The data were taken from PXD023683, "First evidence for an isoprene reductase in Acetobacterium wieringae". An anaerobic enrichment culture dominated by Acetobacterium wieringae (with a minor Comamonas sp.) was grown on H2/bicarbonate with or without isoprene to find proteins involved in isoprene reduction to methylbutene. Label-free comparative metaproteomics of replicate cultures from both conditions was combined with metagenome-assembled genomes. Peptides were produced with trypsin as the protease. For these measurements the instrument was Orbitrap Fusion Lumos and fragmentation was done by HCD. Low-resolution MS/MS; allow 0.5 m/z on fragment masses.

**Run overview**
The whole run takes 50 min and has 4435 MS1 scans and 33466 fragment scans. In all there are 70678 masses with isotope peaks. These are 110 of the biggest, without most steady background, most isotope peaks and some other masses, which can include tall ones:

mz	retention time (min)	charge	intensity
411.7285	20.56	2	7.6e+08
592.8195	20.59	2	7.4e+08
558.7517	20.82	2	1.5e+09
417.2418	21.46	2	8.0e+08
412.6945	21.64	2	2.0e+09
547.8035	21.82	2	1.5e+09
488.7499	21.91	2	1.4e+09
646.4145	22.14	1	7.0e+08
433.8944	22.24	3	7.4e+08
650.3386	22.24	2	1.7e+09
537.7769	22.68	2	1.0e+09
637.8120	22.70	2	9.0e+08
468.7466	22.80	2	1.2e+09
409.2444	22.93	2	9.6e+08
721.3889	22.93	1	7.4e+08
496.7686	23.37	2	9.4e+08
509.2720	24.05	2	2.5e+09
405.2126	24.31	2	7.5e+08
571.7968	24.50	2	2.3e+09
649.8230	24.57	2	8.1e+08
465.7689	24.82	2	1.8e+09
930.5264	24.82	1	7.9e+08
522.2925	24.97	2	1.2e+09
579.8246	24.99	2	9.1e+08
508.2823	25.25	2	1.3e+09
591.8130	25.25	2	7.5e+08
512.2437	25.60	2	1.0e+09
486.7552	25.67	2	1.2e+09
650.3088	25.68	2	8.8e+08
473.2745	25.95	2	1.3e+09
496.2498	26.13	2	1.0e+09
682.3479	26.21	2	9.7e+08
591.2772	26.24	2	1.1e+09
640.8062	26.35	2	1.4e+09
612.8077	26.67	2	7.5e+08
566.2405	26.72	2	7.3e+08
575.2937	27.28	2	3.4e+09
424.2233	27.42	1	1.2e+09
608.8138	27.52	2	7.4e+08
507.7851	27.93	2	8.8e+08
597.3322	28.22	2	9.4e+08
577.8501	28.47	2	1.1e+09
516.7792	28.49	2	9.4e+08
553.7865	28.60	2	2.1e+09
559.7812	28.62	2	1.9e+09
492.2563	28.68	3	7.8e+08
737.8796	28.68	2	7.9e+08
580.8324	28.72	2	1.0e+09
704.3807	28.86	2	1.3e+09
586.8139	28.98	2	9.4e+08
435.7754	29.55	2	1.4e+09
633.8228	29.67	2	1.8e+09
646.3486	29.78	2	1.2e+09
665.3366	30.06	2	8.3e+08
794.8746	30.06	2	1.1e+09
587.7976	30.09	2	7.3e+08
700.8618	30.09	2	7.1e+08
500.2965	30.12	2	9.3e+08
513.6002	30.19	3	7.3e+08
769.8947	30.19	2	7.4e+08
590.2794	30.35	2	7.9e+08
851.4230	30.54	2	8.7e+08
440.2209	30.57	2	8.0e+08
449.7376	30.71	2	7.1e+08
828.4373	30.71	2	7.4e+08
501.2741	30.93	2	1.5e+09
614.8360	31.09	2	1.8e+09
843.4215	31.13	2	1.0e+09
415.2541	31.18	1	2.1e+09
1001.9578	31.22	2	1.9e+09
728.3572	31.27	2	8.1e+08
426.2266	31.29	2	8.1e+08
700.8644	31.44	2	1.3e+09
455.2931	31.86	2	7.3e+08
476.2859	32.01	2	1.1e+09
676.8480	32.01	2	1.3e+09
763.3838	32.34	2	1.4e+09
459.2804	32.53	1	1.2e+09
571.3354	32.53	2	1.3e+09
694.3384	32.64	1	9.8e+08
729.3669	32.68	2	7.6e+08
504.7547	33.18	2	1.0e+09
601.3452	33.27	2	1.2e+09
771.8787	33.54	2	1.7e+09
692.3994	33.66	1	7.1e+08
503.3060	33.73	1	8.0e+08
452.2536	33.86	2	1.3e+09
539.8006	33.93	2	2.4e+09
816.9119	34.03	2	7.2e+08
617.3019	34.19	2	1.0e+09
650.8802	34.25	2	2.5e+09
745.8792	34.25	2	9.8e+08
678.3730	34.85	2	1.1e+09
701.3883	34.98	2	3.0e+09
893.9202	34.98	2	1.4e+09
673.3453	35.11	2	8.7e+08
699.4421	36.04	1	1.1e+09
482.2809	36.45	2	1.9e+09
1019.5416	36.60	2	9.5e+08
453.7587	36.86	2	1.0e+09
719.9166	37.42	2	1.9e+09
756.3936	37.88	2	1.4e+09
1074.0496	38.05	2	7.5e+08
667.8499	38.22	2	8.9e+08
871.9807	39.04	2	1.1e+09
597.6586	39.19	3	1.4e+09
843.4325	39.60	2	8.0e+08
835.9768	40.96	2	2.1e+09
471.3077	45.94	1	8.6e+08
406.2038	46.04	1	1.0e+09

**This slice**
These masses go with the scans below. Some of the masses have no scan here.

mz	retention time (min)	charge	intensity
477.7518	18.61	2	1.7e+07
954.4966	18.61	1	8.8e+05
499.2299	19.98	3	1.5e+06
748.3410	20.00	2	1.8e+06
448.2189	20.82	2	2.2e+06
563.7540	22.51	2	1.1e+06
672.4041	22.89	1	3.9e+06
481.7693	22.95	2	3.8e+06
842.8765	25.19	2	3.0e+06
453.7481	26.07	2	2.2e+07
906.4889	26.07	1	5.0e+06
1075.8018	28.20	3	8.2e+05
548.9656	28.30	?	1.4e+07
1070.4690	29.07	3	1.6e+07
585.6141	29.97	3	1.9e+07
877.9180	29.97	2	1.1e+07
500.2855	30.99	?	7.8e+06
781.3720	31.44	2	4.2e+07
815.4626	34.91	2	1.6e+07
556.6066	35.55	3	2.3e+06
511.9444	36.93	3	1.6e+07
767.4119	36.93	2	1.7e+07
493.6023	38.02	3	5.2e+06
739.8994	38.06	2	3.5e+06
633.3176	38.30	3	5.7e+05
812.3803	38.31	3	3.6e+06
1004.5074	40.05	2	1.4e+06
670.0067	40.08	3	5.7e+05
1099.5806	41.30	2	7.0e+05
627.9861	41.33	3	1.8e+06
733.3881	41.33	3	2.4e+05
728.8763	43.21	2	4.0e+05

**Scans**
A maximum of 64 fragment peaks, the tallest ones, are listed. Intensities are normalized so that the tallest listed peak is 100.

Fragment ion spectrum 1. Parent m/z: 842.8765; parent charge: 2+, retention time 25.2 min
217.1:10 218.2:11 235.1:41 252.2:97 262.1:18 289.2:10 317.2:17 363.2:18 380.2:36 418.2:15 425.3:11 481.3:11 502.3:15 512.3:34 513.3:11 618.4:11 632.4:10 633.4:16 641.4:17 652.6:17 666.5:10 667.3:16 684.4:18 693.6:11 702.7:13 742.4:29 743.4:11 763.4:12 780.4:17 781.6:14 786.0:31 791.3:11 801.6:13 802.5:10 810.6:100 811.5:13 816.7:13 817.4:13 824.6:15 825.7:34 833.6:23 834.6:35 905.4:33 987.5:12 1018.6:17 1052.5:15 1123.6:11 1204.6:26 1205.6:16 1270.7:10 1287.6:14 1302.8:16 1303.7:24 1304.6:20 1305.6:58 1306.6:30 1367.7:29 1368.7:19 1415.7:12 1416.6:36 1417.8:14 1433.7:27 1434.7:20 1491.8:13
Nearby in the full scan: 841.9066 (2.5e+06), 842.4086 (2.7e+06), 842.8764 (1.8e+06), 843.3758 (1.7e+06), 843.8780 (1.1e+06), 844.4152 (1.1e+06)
Proposed sequence: NHQTGEIYTESYDK (0.99)
Marked peaks: y2 at 262.1 | y3 at 425.3 | y4 at 512.3 | y5 at 641.4 | y6 at 742.4 | y7 at 905.4 | y8 at 1018.6 | y10 at 1204.6 | y11 at 1305.6 | y12 at 1433.7 | y13^2 at 786.0 | b2 at 252.2 | b3 at 380.2 | b4 at 481.3 | b6 at 667.3 | b7 at 780.4 | y11-H2O at 1287.6 | y12-H2O at 1415.7 | y12-NH3 at 1416.6 | b2-NH3 at 235.1 | b3-NH3 at 363.2 | b7-NH3 at 763.4 | y4 isotope at 513.3 | y6 isotope at 743.4 | y10 isotope at 1205.6 | y11 isotope at 1306.6 | y12-NH3 isotope at 1417.8 | y12 isotope at 1434.7

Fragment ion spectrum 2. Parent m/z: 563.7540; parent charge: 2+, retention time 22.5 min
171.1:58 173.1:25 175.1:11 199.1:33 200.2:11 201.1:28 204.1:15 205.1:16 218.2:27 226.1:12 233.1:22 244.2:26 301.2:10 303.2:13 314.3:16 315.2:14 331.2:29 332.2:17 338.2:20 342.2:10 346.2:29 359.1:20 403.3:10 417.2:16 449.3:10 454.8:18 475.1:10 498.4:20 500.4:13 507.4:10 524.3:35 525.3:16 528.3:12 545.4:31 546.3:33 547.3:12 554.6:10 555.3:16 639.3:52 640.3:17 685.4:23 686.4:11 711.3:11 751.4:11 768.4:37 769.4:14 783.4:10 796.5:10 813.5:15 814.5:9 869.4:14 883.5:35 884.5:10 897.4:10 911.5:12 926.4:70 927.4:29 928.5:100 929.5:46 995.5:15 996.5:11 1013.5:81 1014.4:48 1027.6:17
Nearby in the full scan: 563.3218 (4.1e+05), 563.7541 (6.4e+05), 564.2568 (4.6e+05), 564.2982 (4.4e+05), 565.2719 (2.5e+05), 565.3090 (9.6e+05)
Proposed sequence: no reliable match

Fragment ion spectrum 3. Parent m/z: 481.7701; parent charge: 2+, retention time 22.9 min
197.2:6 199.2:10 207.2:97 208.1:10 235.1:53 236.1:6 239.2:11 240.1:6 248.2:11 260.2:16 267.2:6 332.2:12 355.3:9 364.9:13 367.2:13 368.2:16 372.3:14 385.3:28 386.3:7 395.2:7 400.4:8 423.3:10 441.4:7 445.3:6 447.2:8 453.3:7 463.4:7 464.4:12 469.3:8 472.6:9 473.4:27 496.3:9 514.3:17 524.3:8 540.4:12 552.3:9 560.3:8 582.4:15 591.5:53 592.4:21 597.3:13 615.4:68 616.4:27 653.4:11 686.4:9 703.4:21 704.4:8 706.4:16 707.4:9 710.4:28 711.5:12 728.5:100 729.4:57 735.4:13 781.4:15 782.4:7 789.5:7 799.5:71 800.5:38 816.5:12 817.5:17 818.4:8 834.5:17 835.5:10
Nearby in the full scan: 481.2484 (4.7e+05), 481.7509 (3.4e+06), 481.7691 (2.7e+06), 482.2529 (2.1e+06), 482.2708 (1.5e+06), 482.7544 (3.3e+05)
Proposed sequence: KQDPAYLK (0.95)
Marked peaks: y2 at 260.2 | y3 at 423.3 | y5 at 591.5 | y6 at 706.4 | y7 at 834.5 | b3 at 372.3 | b4 at 469.3 | b4^2 at 235.1 | b5 at 540.4 | b6 at 703.4 | b7 at 816.5 | y7-NH3 at 817.5 | b2-H2O at 239.2 | b6-NH3 at 686.4 | y5 isotope at 592.4 | b6 isotope at 704.4 | y6 isotope at 707.4 | y7-NH3 isotope at 818.4 | y7 isotope at 835.5

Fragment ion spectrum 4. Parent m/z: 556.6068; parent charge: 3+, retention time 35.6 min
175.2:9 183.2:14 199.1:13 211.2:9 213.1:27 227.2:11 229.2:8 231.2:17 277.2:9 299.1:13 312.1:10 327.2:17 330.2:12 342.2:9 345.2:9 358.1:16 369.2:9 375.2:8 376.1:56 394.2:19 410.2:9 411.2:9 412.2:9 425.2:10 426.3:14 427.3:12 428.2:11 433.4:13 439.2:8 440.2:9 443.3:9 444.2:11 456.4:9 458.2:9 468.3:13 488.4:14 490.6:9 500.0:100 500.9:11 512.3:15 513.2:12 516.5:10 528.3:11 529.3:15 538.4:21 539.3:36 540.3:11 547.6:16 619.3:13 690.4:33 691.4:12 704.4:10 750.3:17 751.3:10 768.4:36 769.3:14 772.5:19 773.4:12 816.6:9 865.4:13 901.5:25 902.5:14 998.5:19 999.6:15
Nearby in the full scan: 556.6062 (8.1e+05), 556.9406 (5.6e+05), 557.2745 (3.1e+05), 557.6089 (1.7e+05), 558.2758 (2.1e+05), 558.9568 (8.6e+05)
Proposed sequence: EDHATVDPLAMLNNK (0.98)
Marked peaks: y3 at 375.2 | y4 at 488.4 | y5 at 619.3 | y6 at 690.4 | b7 at 768.4 | b8 at 865.4 | b8^2 at 433.4 | b13^2 at 704.4 | b4^2 or b2-H2O at 227.2 | b7-H2O^2 or b7-NH3^2 at 376.1 | y6 isotope at 691.4 | b7 isotope at 769.3

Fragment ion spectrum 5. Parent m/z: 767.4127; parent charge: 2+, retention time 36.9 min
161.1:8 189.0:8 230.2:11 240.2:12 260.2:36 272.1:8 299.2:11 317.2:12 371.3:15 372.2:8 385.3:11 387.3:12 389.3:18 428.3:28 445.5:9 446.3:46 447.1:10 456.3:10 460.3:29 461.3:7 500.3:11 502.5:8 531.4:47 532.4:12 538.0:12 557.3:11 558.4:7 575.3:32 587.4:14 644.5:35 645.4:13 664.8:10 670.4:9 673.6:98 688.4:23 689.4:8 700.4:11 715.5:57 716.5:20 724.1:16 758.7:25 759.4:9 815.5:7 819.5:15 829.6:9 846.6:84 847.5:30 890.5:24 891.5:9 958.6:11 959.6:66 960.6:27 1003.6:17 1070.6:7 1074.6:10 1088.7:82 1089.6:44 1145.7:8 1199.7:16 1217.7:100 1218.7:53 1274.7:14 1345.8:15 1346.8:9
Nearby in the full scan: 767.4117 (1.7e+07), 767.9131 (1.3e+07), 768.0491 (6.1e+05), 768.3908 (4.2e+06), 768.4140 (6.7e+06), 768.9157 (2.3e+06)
Proposed sequence: STKEELMAIAAELK (0.99)
Marked peaks: y2 at 260.2 | y3 at 389.3 | y4 at 460.3 | y5 at 531.4 | y6 at 644.5 | y7 at 715.5 | y8 at 846.6 | y9 at 959.6 | y10 at 1088.7 | y11 at 1217.7 | y12 at 1345.8 | y12^2 at 673.6 | y13^2 at 724.1 | b2 at 189.0 | b3 at 317.2 | b4 at 446.3 | b5 at 575.3 | b6 at 688.4 | b7 at 819.5 | b8 at 890.5 | b9 at 1003.6 | b9^2 at 502.5 | b10 at 1074.6 | b10^2 at 538.0 | b11 at 1145.7 | b12 at 1274.7 | y3-H2O at 371.3 | y10-H2O at 1070.6 | y11-H2O at 1199.7 | b3-H2O at 299.2 | b4-H2O at 428.3 | b5-H2O at 557.3 | b6-H2O at 670.4 | a2 at 161.1 | precursor-H2O^2 at 758.7 | b4 isotope at 447.1 | y4 isotope at 461.3 | y5 isotope at 532.4 | y6 isotope at 645.4 | b6 isotope at 689.4 | y7 isotope at 716.5 | y8 isotope at 847.5 | b8 isotope at 891.5 | y9 isotope at 960.6 | y10 isotope at 1089.6 | y11 isotope at 1218.7 | y12 isotope at 1346.8

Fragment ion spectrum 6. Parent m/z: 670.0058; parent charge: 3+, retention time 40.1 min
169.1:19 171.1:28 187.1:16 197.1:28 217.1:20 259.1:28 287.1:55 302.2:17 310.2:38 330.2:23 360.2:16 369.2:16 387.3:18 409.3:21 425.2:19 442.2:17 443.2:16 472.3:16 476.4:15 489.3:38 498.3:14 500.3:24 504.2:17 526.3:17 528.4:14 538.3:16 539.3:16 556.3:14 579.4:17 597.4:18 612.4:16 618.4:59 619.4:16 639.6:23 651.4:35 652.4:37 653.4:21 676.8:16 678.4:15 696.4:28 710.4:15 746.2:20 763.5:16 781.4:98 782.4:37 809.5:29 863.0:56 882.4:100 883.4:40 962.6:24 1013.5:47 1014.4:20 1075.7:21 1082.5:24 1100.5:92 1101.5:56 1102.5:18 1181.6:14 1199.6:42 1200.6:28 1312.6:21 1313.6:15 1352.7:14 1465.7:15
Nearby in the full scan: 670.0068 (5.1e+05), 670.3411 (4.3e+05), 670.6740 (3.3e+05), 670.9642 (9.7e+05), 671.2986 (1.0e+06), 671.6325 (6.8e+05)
Proposed sequence: AVSELPVIVSMTYEENAR (0.99)
Marked peaks: y3 at 360.2 | y4 at 489.3 | y5 at 618.4 | y6 at 781.4 | y7 at 882.4 | y8 at 1013.5 | y9 at 1100.5 | y10 at 1199.6 | y11 at 1312.6 | b2 at 171.1 | b4 at 387.3 | b5 at 500.3 | b6 at 597.4 | b7 at 696.4 | b8 at 809.5 | b10^2 at 498.3 | y6-H2O at 763.5 | y10-H2O at 1181.6 | b4-H2O at 369.2 | b6-H2O at 579.4 | b7-H2O at 678.4 | a5 or y4-NH3 at 472.3 | y5 isotope at 619.4 | y6 isotope at 782.4 | y7 isotope at 883.4 | y8 isotope at 1014.4 | y9 isotope at 1101.5 | y10 isotope at 1200.6 | y11 isotope at 1313.6

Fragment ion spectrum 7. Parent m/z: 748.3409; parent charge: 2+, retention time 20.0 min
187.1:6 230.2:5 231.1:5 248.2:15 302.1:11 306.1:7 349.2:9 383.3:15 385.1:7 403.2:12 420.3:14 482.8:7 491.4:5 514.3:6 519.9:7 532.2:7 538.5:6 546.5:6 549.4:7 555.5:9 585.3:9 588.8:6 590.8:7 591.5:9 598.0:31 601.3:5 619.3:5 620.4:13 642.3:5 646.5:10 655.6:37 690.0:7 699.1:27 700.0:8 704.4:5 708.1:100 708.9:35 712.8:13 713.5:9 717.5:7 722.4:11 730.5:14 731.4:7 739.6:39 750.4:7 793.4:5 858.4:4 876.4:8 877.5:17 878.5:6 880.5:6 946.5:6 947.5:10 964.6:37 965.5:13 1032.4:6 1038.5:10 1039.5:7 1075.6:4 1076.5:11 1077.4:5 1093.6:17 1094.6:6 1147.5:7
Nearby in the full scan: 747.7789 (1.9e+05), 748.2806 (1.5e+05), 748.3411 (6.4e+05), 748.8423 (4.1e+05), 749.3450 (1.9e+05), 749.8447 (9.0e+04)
Proposed sequence: ADDTESKEAEATTK (0.99)
Marked peaks: y2 at 248.2 | y3 at 349.2 | y4 at 420.3 | y5 at 549.4 | y6 at 620.4 | y8 at 877.5 | y9 at 964.6 | y10 at 1093.6 | y11^2 at 598.0 | y12^2 at 655.6 | y13^2 at 712.8 | b2 at 187.1 | b3 at 302.1 | b4 at 403.2 | b5 at 532.2 | b6 at 619.3 | b8 at 876.4 | b9 at 947.5 | b10 at 1076.5 | b11 at 1147.5 | y2-H2O at 230.2 | y2-NH3 at 231.1 | y9-H2O at 946.5 | y10-H2O at 1075.6 | y12-H2O^2 at 646.5 | b4-H2O at 385.1 | b5-H2O at 514.3 | b6-H2O at 601.3 | b8-H2O at 858.4 | precursor-H2O^2 at 739.6 | y8 isotope at 878.5 | y9 isotope at 965.5 | b10 isotope at 1077.4 | y10 isotope at 1094.6

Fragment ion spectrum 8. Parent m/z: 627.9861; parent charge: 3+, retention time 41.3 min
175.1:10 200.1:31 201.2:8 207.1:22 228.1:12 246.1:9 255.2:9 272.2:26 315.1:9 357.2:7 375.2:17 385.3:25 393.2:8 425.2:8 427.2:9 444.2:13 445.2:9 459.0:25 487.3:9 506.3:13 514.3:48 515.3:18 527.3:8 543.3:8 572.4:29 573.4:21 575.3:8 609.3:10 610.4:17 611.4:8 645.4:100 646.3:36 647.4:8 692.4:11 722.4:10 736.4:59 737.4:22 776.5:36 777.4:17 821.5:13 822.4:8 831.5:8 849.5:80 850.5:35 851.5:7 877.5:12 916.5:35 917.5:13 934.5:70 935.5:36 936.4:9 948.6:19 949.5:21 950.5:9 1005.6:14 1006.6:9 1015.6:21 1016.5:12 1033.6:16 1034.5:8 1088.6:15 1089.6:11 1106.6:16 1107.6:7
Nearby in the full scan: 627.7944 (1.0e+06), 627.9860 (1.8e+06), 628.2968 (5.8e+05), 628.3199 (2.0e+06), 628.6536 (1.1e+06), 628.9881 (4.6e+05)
Proposed sequence: KSDIEYLVGTMMEIPR (0.99)
Marked peaks: y1 at 175.1 | y2 at 272.2 | y3 at 385.3 | y4 at 514.3 | y5 at 645.4 | y6 at 776.5 | y7 at 877.5 | y8 at 934.5 | y9 at 1033.6 | b4 at 444.2 | b6 at 736.4 | b7 at 849.5 | b7^2 at 425.2 | b8 at 948.6 | b9 at 1005.6 | b10 at 1106.6 | y2-NH3 at 255.2 | y9-H2O at 1015.6 | b4-NH3 at 427.2 | b7-H2O at 831.5 | b10-H2O at 1088.6 | b11-H2O^2 at 610.4 | a7 at 821.5 | y4 isotope at 515.3 | y5 isotope at 646.3 | b6 isotope at 737.4 | y6 isotope at 777.4 | b7 isotope at 850.5 | y8 isotope at 935.5 | b9 isotope at 1006.6 | y9-H2O isotope at 1016.5 | y9 isotope at 1034.5 | b10-H2O isotope at 1089.6 | b10 isotope at 1107.6

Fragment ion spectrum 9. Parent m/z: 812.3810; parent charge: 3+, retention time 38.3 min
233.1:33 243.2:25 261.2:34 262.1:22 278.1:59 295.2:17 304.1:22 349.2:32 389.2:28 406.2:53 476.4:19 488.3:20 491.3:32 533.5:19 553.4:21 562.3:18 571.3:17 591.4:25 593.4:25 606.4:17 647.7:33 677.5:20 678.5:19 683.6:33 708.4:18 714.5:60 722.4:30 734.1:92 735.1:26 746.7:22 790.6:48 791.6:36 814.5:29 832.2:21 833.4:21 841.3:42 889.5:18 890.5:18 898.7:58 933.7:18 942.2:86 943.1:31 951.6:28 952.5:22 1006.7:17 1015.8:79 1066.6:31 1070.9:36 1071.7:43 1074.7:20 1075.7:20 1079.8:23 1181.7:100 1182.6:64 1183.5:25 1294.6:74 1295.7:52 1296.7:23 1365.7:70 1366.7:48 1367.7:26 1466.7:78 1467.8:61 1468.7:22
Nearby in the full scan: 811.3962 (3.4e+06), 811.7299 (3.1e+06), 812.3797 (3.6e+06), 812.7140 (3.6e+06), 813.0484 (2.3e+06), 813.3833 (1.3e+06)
Proposed sequence: YNQFSDTLTAIDDTKEMLSDK (0.99)
Marked peaks: y2 at 262.1 | y3 at 349.2 | y5 at 593.4 | y6 at 722.4 | y8 at 951.6 | y8^2 at 476.4 | y9 at 1066.6 | y10 at 1181.7 | y10^2 at 591.4 | y11 at 1294.6 | y11^2 at 647.7 | y12 at 1365.7 | y12^2 at 683.6 | y13 at 1466.7 | y13^2 at 734.1 | y14^2 at 790.6 | y15^2 at 841.3 | y16^2 at 898.7 | y17^2 at 942.2 | y18^2 at 1015.8 | y18^3 at 677.5 | y19^2 at 1079.8 | b2 at 278.1 | b3 at 406.2 | b4 at 553.4 | b10^2 at 571.3 | y7-NH3 at 833.4 | y16-H2O^2 at 889.5 | y18-H2O^2 at 1006.7 | b2-NH3 at 261.2 | b3-NH3 at 389.2 | b10-H2O^2 at 562.3 | y10 isotope at 1182.6 | y11 isotope at 1295.7 | y12 isotope at 1366.7 | y13 isotope at 1467.8

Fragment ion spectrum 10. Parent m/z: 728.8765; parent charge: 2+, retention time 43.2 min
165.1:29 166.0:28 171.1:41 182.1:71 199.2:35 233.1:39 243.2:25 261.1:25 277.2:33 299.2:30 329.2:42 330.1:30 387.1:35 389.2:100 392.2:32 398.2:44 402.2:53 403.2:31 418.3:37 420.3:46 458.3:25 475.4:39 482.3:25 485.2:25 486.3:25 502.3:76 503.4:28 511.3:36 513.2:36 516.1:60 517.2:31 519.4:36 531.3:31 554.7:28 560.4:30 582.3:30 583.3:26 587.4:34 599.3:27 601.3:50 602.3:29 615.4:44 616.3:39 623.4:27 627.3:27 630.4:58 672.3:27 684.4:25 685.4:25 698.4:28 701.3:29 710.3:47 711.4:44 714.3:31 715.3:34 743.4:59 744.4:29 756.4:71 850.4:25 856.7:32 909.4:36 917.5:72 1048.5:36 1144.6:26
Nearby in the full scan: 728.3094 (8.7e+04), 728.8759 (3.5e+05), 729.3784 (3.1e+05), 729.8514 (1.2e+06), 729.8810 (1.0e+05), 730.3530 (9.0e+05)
Proposed sequence: AGLPYQLIGGTGFY (0.90)
Marked peaks: y1 at 182.1 | y2 at 329.2 | y6 at 601.3 | y7 at 714.3 | b5 at 502.3 | b6 at 630.4 | b7 at 743.4 | y1-NH3 at 165.1 | b5-NH3 at 485.2 | b5 isotope at 503.4 | b7 isotope at 744.4

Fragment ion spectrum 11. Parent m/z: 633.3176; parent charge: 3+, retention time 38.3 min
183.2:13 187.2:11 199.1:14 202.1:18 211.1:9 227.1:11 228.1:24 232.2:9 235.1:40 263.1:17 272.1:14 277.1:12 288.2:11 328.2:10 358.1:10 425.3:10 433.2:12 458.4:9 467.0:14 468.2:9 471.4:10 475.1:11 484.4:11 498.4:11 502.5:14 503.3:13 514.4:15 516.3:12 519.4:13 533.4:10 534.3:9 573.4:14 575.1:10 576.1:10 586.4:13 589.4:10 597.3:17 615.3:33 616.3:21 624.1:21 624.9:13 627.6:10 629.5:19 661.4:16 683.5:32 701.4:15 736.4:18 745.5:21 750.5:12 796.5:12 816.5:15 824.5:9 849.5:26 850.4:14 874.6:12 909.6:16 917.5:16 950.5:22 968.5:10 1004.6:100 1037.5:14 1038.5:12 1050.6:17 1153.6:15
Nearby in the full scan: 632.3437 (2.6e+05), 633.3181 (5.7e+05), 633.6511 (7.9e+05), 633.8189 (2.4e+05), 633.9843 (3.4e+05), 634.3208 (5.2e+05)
Compared with scan 8, the neutral mass is about 15.99 Da heavier. Shared peaks include scan 8's b6, b7, b7^2, y2 and y4. Shifted by that mass: scan 8's y5 to 661.4, y8 to 950.5.
Proposed sequence: KSDIEYLVGTMM[Oxidation]EIPR (0.80); else KSDIEYLVGTM[Oxidation]MEIPR (0.15)
Marked peaks (best match): y2 at 272.1 | y4 at 514.4 | y5 at 661.4 | y8 at 950.5 | b5 at 573.4 | b6 at 736.4 | b7 at 849.5 | b7^2 at 425.3 | b2-NH3 at 199.1 | precursor-H2O^3 at 627.6 | b7 isotope at 850.4

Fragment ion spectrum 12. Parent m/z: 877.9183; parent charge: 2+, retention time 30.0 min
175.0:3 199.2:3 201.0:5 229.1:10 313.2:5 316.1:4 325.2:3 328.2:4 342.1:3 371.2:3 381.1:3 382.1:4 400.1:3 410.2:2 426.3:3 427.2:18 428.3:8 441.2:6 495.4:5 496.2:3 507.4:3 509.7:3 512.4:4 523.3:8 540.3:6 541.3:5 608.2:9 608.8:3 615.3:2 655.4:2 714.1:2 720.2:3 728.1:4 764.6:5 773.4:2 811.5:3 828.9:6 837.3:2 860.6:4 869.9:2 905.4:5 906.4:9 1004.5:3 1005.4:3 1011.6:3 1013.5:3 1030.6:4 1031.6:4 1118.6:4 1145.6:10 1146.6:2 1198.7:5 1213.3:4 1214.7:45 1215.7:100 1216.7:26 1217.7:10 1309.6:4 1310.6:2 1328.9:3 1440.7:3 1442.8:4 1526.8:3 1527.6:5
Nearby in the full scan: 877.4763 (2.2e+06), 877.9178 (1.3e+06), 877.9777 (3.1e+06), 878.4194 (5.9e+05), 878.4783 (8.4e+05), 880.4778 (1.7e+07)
Proposed sequence: VESMYDEQVKELER (0.90)
Marked peaks: y1 at 175.0 | y6 at 773.4 | y8 at 1030.6 | y9 at 1145.6 | y12 at 1526.8 | b2 at 229.1 | b3 at 316.1 | y8-NH3 at 1013.5 | a2 at 201.0 | y8 isotope at 1031.6 | y9 isotope at 1146.6

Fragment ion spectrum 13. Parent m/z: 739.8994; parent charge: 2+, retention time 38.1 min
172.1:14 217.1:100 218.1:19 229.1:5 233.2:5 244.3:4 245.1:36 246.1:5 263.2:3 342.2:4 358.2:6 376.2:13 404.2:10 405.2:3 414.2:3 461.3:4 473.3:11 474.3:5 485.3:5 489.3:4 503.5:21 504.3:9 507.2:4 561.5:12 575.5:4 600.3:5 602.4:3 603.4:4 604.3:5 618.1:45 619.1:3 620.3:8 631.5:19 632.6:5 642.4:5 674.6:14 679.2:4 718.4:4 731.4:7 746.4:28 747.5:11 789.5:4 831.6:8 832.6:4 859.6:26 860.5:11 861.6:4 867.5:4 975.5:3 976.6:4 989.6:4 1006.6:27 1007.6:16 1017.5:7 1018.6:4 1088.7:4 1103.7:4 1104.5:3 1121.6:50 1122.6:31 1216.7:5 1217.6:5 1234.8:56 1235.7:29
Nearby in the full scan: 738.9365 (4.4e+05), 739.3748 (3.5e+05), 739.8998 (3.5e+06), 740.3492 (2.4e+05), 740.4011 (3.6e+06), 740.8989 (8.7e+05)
Proposed sequence: MILDFIDKVGEAK (0.99)
Marked peaks: y2 at 218.1 | y4 at 404.2 | y6 at 631.5 | y7 at 746.4 | y8 at 859.6 | y9 at 1006.6 | y10 at 1121.6 | y10^2 at 561.5 | y11 at 1234.8 | y11^2 at 618.1 | y12^2 at 674.6 | b2 at 245.1 | b3 at 358.2 | b4 at 473.3 | b5 at 620.3 | b8 at 976.6 | y5-H2O at 485.3 | y9-NH3 at 989.6 | y11-H2O at 1216.7 | b5-H2O at 602.4 | a2 at 217.1 | y4 isotope at 405.2 | b4 isotope at 474.3 | y6 isotope at 632.6 | y7 isotope at 747.5 | y8 isotope at 860.5 | y9 isotope at 1007.6 | y10 isotope at 1122.6 | y11 isotope at 1235.7

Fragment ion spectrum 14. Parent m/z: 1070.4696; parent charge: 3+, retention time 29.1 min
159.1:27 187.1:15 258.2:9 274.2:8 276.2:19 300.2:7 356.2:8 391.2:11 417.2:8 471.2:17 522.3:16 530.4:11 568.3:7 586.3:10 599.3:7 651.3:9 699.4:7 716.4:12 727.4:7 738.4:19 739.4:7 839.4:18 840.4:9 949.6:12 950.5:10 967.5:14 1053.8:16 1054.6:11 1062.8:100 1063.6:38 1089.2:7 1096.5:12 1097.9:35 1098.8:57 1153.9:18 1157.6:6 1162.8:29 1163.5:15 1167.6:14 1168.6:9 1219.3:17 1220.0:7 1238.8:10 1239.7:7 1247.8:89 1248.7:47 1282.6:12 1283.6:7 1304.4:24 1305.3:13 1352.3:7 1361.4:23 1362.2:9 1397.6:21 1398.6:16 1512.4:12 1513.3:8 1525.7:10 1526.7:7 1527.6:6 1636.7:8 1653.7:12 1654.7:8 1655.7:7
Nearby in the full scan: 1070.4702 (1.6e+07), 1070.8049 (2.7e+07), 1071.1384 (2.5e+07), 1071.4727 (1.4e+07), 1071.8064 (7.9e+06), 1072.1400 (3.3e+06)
Proposed sequence: SVSSQNLGLEAPEEDQKDDAEQTSEMDEK (0.99)
Marked peaks: y2 at 276.2 | y3 at 391.2 | y4 at 522.3 | y5 at 651.3 | y6 at 738.4 | y7 at 839.4 | y8 at 967.5 | y9 at 1096.5 | y10 at 1167.6 | y11 at 1282.6 | y12 at 1397.6 | y13 at 1525.7 | y14 at 1653.7 | y16^2 at 949.6 | y18^2 at 1062.8 | y19^2 at 1097.9 | y20^2 at 1162.8 | y21^2 at 1219.3 | y22^2 at 1247.8 | y23^2 at 1304.4 | y24^2 at 1361.4 | y27^2 at 1512.4 | b2 at 187.1 | b3 at 274.2 | b7 at 716.4 | y2-H2O at 258.2 | y14-NH3 at 1636.7 | y19-H2O^2 at 1089.2 | y24-H2O^2 at 1352.3 | b5-H2O at 471.2 | b6-NH3 at 586.3 | y6 isotope at 739.4 | y7 isotope at 840.4 | y10 isotope at 1168.6 | y11 isotope at 1283.6 | y12 isotope at 1398.6 | y13 isotope at 1526.7 | y14 isotope at 1654.7

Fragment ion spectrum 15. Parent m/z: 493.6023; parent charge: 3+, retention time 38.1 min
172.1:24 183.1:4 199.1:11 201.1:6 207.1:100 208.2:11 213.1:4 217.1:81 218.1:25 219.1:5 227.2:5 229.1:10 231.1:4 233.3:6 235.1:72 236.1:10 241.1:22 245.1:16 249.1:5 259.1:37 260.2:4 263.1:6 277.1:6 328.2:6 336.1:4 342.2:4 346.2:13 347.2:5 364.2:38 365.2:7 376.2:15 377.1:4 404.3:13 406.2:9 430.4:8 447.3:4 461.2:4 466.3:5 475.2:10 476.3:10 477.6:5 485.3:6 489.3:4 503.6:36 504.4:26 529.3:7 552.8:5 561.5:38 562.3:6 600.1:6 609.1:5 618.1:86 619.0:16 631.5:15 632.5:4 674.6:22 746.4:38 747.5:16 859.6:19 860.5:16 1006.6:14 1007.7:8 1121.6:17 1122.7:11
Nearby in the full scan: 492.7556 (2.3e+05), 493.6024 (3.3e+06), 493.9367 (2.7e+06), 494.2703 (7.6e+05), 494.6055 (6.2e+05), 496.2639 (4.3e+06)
Same neutral mass as scan 13, at another charge and at about the same time. The peaks in common include scan 13's y4, y7, y8, y9, y10, y10^2, y11^2 and y12^2.
Proposed sequence: MILDFIDKVGEAK (0.99)
Marked peaks: y4 at 404.3 | y7 at 746.4 | y8 at 859.6 | y8^2 at 430.4 | y9 at 1006.6 | y9^2 at 503.6 | y10 at 1121.6 | y10^2 at 561.5 | y11^2 at 618.1 | y12^2 at 674.6 | b2 at 245.1 | y2-NH3 at 201.1 | y5-H2O at 485.3 | b2-H2O at 227.2 | b9-H2O^2 at 529.3 | a2 at 217.1 | y6 or b11^2 at 631.5 | y7 isotope at 747.5 | y9 isotope at 1007.7 | y10 isotope at 1122.7

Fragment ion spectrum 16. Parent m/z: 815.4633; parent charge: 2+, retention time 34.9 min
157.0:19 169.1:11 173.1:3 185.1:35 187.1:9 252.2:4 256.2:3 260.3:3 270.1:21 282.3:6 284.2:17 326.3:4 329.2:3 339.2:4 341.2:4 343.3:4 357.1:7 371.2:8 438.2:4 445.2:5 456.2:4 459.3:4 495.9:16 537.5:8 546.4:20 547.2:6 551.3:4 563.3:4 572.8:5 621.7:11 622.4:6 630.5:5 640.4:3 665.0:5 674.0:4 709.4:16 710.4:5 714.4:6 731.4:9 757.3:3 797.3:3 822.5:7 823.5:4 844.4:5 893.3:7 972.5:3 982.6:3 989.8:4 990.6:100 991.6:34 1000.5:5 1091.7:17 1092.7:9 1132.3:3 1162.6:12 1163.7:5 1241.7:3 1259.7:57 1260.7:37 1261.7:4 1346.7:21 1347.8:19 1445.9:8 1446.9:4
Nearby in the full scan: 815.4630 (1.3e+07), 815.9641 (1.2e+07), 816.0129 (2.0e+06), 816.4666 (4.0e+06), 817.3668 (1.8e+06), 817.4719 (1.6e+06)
Proposed sequence: AIVSPATPAIYSQALK (0.99)
Marked peaks: y2 at 260.3 | y4 at 459.3 | y5 at 546.4 | y6 at 709.4 | y7 at 822.5 | y9 at 990.6 | y9^2 at 495.9 | y10 at 1091.7 | y11 at 1162.6 | y12 at 1259.7 | y12^2 at 630.5 | y13 at 1346.7 | y13^2 at 674.0 | y14 at 1445.9 | b2 at 185.1 | b3 at 284.2 | b4 at 371.2 | b7 at 640.4 | y9-H2O at 972.5 | y10-H2O^2 at 537.5 | y12-H2O at 1241.7 | b7-H2O at 622.4 | a2 at 157.0 | a3 at 256.2 | a4 at 343.3 | y5 isotope at 547.2 | y6 isotope at 710.4 | y7 isotope at 823.5 | y9 isotope at 991.6 | y10 isotope at 1092.7 | y11 isotope at 1163.7 | y12 isotope at 1260.7 | y13 isotope at 1347.8 | y14 isotope at 1446.9

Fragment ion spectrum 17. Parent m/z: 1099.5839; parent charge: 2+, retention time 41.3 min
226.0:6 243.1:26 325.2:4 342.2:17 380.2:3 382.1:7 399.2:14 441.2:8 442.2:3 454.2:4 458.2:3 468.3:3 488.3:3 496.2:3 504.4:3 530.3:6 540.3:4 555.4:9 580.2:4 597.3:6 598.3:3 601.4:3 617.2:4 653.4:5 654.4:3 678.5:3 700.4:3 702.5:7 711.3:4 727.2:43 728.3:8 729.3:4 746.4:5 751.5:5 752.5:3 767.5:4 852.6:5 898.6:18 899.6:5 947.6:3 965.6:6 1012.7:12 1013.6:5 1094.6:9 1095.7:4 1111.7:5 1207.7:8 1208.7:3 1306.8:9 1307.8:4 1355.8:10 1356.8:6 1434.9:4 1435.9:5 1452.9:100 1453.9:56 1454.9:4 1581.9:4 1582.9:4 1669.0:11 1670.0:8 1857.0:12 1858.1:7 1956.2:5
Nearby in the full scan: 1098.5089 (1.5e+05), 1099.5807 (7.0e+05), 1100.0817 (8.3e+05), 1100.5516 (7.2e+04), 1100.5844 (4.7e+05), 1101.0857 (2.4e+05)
Proposed sequence: NQVGMSEPPFVNPVTIELVK (0.99)
Marked peaks: y4 at 488.3 | y5 at 601.4 | y6 at 702.5 | y8 at 898.6 | y9 at 1012.7 | y10 at 1111.7 | y12 at 1355.8 | y12^2 at 678.5 | y13 at 1452.9 | y13^2 at 727.2 | y14 at 1581.9 | y15 at 1669.0 | y17 at 1857.0 | y18 at 1956.2 | b2 at 243.1 | b3 at 342.2 | b4 at 399.2 | b5 at 530.3 | b6 at 617.2 | b7 at 746.4 | y10-NH3 at 1094.6 | y13-H2O at 1434.9 | y13-NH3 at 1435.9 | b2-NH3 at 226.0 | b3-NH3 at 325.2 | b4-NH3 at 382.1 | y8 isotope at 899.6 | y9 isotope at 1013.6 | y10-NH3 isotope at 1095.7 | y12 isotope at 1356.8 | y13 isotope at 1453.9 | y14 isotope at 1582.9 | y15 isotope at 1670.0 | y17 isotope at 1858.1

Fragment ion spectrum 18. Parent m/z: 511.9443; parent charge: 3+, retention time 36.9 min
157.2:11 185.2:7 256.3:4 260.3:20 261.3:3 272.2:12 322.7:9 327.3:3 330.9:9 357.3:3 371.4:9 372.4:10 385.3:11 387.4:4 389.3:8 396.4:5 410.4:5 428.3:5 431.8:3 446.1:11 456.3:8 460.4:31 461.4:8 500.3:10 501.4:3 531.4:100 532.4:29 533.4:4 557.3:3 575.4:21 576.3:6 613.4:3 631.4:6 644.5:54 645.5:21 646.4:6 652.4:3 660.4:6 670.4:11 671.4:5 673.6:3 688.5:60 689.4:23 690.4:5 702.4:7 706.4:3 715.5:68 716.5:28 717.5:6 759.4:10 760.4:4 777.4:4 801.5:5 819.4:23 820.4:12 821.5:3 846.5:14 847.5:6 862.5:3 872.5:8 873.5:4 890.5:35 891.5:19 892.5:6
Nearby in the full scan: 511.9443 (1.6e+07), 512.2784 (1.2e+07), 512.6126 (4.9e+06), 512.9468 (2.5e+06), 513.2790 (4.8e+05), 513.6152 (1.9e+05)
Same neutral mass as scan 5, in a different charge state and at about the same time. Recurring here: scan 5's y2, y3, y4, y5, y6, y7, y8 and y12^2.
Proposed sequence: STKEELMAIAAELK (0.99)
Marked peaks: y2 at 260.3 | y3 at 389.3 | y4 at 460.4 | y5 at 531.4 | y6 at 644.5 | y7 at 715.5 | y8 at 846.5 | y12^2 at 673.6 | b5 at 575.4 | b6 at 688.5 | b7 at 819.4 | b7^2 at 410.4 | b8 at 890.5 | y3-H2O at 371.4 | y3-NH3 at 372.4 | b4-H2O at 428.3 | b5-H2O at 557.3 | b6-H2O at 670.4 | b7-H2O at 801.5 | b8-H2O at 872.5 | a6 at 660.4 | y4 isotope at 461.4 | y5 isotope at 532.4 | b5 isotope at 576.3 | y6 isotope at 645.5 | b6 isotope at 689.4 | y7 isotope at 716.5 | b7 isotope at 820.4 | y8 isotope at 847.5 | b8 isotope at 891.5

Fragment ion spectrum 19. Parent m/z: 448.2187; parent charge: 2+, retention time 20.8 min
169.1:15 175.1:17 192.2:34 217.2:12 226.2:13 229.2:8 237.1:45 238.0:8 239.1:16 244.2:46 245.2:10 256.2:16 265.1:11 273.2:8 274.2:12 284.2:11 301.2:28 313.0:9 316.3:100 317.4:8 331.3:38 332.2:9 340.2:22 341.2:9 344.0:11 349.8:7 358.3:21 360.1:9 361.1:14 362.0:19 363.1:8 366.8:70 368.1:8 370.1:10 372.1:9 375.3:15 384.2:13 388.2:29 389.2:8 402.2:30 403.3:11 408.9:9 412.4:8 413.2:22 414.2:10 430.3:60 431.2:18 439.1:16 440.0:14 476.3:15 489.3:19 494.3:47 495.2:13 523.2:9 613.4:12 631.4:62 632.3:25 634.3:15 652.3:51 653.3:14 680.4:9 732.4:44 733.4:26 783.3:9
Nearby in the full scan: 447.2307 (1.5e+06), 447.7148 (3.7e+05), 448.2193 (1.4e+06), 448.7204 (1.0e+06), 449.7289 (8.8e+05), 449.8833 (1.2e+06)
Proposed sequence: YTHYSPK (0.99)
Marked peaks: y2 at 244.2 | y3 at 331.3 | y4 at 494.3 | y5 at 631.4 | y5^2 at 316.3 | y6 at 732.4 | y6^2 at 366.8 | b2 at 265.1 | b3 at 402.2 | b5 at 652.3 | y2-H2O at 226.2 | y4-H2O at 476.3 | b3-H2O at 384.2 | b5-H2O at 634.3 | a2 at 237.1 | b3 isotope at 403.3 | y4 isotope at 495.2 | y5 isotope at 632.3 | b5 isotope at 653.3 | y6 isotope at 733.4

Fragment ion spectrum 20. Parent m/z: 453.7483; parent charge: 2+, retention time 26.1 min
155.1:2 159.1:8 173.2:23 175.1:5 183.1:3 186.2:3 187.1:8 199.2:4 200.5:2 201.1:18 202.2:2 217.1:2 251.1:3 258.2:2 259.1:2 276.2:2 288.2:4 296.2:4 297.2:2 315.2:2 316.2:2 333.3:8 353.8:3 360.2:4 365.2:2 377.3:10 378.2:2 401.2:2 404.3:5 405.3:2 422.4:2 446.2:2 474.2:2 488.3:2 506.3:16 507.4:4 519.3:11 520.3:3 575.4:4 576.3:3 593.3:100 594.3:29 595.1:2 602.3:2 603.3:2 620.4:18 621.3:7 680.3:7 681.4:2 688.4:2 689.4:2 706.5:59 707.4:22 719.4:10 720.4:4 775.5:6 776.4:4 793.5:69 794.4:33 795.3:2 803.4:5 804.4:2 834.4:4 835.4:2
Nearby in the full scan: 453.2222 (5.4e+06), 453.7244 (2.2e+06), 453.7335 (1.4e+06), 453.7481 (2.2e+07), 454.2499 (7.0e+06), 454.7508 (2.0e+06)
Proposed sequence: LSISETTR (0.99)
Marked peaks: y1 at 175.1 | y2 at 276.2 | y3 at 377.3 | y4 at 506.3 | y5 at 593.3 | y6 at 706.5 | y6^2 at 353.8 | y7 at 793.5 | b2 at 201.1 | b4 at 401.2 | y2-H2O at 258.2 | y3-NH3 at 360.2 | y4-H2O at 488.3 | y5-H2O at 575.4 | y6-H2O at 688.4 | y7-H2O at 775.5 | b2-H2O at 183.1 | b3-H2O at 296.2 | a2 at 173.2 | y3 isotope at 378.2 | y4 isotope at 507.4 | y5 isotope at 594.3 | y6 isotope at 707.4 | y7 isotope at 794.4

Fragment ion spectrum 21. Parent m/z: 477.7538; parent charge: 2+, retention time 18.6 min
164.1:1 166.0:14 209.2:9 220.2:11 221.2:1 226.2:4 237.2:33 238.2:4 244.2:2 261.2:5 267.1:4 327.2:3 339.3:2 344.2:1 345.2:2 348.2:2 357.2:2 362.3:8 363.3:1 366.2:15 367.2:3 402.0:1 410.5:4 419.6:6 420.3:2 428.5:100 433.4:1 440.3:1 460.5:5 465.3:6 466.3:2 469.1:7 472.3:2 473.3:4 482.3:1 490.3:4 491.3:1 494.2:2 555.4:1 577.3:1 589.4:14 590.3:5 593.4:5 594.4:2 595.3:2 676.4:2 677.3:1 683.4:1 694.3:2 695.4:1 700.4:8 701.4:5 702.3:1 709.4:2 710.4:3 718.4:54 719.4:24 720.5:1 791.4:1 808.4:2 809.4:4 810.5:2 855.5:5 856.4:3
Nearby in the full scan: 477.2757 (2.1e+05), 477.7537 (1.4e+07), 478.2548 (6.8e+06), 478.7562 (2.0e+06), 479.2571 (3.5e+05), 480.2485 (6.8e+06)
Proposed sequence: VHEVQTNK (0.99)
Marked peaks: y2 at 261.2 | y3 at 362.3 | y4 at 490.3 | y5 at 589.4 | y6 at 718.4 | y7 at 855.5 | y7^2 at 428.5 | b2 at 237.2 | b3 at 366.2 | b4 at 465.3 | b5 at 593.4 | b6 at 694.3 | y2-NH3 at 244.2 | y4-NH3 at 473.3 | y6-H2O at 700.4 | b2-NH3 at 220.2 | b6-H2O at 676.4 | a2 at 209.2 | y3 isotope at 363.3 | b3 isotope at 367.2 | b4 isotope at 466.3 | y4 isotope at 491.3 | y5 isotope at 590.3 | b5 isotope at 594.4 | y6 isotope at 719.4 | y7 isotope at 856.4

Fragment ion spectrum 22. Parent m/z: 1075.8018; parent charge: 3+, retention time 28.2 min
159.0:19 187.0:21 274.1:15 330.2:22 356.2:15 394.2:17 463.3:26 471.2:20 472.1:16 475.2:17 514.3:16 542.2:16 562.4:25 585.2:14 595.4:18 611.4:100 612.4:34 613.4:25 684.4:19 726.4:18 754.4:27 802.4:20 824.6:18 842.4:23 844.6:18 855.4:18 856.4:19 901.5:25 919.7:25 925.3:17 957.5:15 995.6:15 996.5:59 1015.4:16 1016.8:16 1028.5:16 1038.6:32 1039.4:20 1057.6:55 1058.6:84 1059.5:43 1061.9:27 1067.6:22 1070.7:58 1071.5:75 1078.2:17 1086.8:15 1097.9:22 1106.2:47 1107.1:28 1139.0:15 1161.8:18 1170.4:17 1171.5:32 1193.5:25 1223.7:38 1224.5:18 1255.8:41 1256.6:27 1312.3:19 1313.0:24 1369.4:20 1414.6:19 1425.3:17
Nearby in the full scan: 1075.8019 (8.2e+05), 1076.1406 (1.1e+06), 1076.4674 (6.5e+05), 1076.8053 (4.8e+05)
Compared with scan 14, this peptide measures about 16.00 Da heavier. Recurring here: that scan's b2 and b3. Shifted by that mass, divided by the ion's charge: that scan's y6 to 754.4, y7 to 855.4, y16^2 to 957.5, y18^2 to 1070.7, y19^2 to 1106.2.
Proposed sequence: SVSSQNLGLEAPEEDQKDDAEQTSEM[Oxidation]DEK (0.90)
Marked peaks: y6 at 754.4 | y7 at 855.4 | y16^2 at 957.5 | y18^2 at 1070.7 | y19^2 at 1106.2 | y20^2 at 1170.4 | y22^2 at 1255.8 | y23^2 at 1312.3 | y24^2 at 1369.4 | b2 at 187.0 | b3 at 274.1 | b10 at 1015.4 | b20^2 at 1057.6 | b5-H2O at 471.2 | b6-H2O at 585.2 | a2 at 159.0 | a11 at 1058.6

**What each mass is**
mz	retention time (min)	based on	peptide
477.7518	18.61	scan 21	VHEVQTNK
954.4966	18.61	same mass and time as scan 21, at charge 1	VHEVQTNK
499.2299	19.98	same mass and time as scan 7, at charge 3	ADDTESKEAEATTK
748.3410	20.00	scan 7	ADDTESKEAEATTK
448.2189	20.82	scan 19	YTHYSPK
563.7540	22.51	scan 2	unassigned
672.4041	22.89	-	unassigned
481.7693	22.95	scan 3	KQDPAYLK
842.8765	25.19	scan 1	NHQTGEIYTESYDK
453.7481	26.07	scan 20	LSISETTR
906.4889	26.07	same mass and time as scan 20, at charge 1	LSISETTR
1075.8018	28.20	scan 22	SVSSQNLGLEAPEEDQKDDAEQTSEM[Oxidation]DEK
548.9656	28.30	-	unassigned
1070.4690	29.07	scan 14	SVSSQNLGLEAPEEDQKDDAEQTSEMDEK
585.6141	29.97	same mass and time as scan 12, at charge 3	VESMYDEQVKELER
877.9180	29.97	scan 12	VESMYDEQVKELER
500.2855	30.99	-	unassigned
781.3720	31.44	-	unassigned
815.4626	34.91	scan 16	AIVSPATPAIYSQALK
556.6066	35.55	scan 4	EDHATVDPLAMLNNK
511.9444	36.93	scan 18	STKEELMAIAAELK
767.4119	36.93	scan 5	STKEELMAIAAELK
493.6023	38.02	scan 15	MILDFIDKVGEAK
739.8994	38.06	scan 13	MILDFIDKVGEAK
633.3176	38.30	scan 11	KSDIEYLVGTMM[Oxidation]EIPR (site uncertain)
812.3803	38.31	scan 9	YNQFSDTLTAIDDTKEMLSDK
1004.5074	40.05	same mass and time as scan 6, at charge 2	AVSELPVIVSMTYEENAR
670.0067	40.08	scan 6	AVSELPVIVSMTYEENAR
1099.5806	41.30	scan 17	NQVGMSEPPFVNPVTIELVK
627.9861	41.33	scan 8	KSDIEYLVGTMMEIPR
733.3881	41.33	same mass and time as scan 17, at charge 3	NQVGMSEPPFVNPVTIELVK
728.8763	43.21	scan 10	AGLPYQLIGGTGFY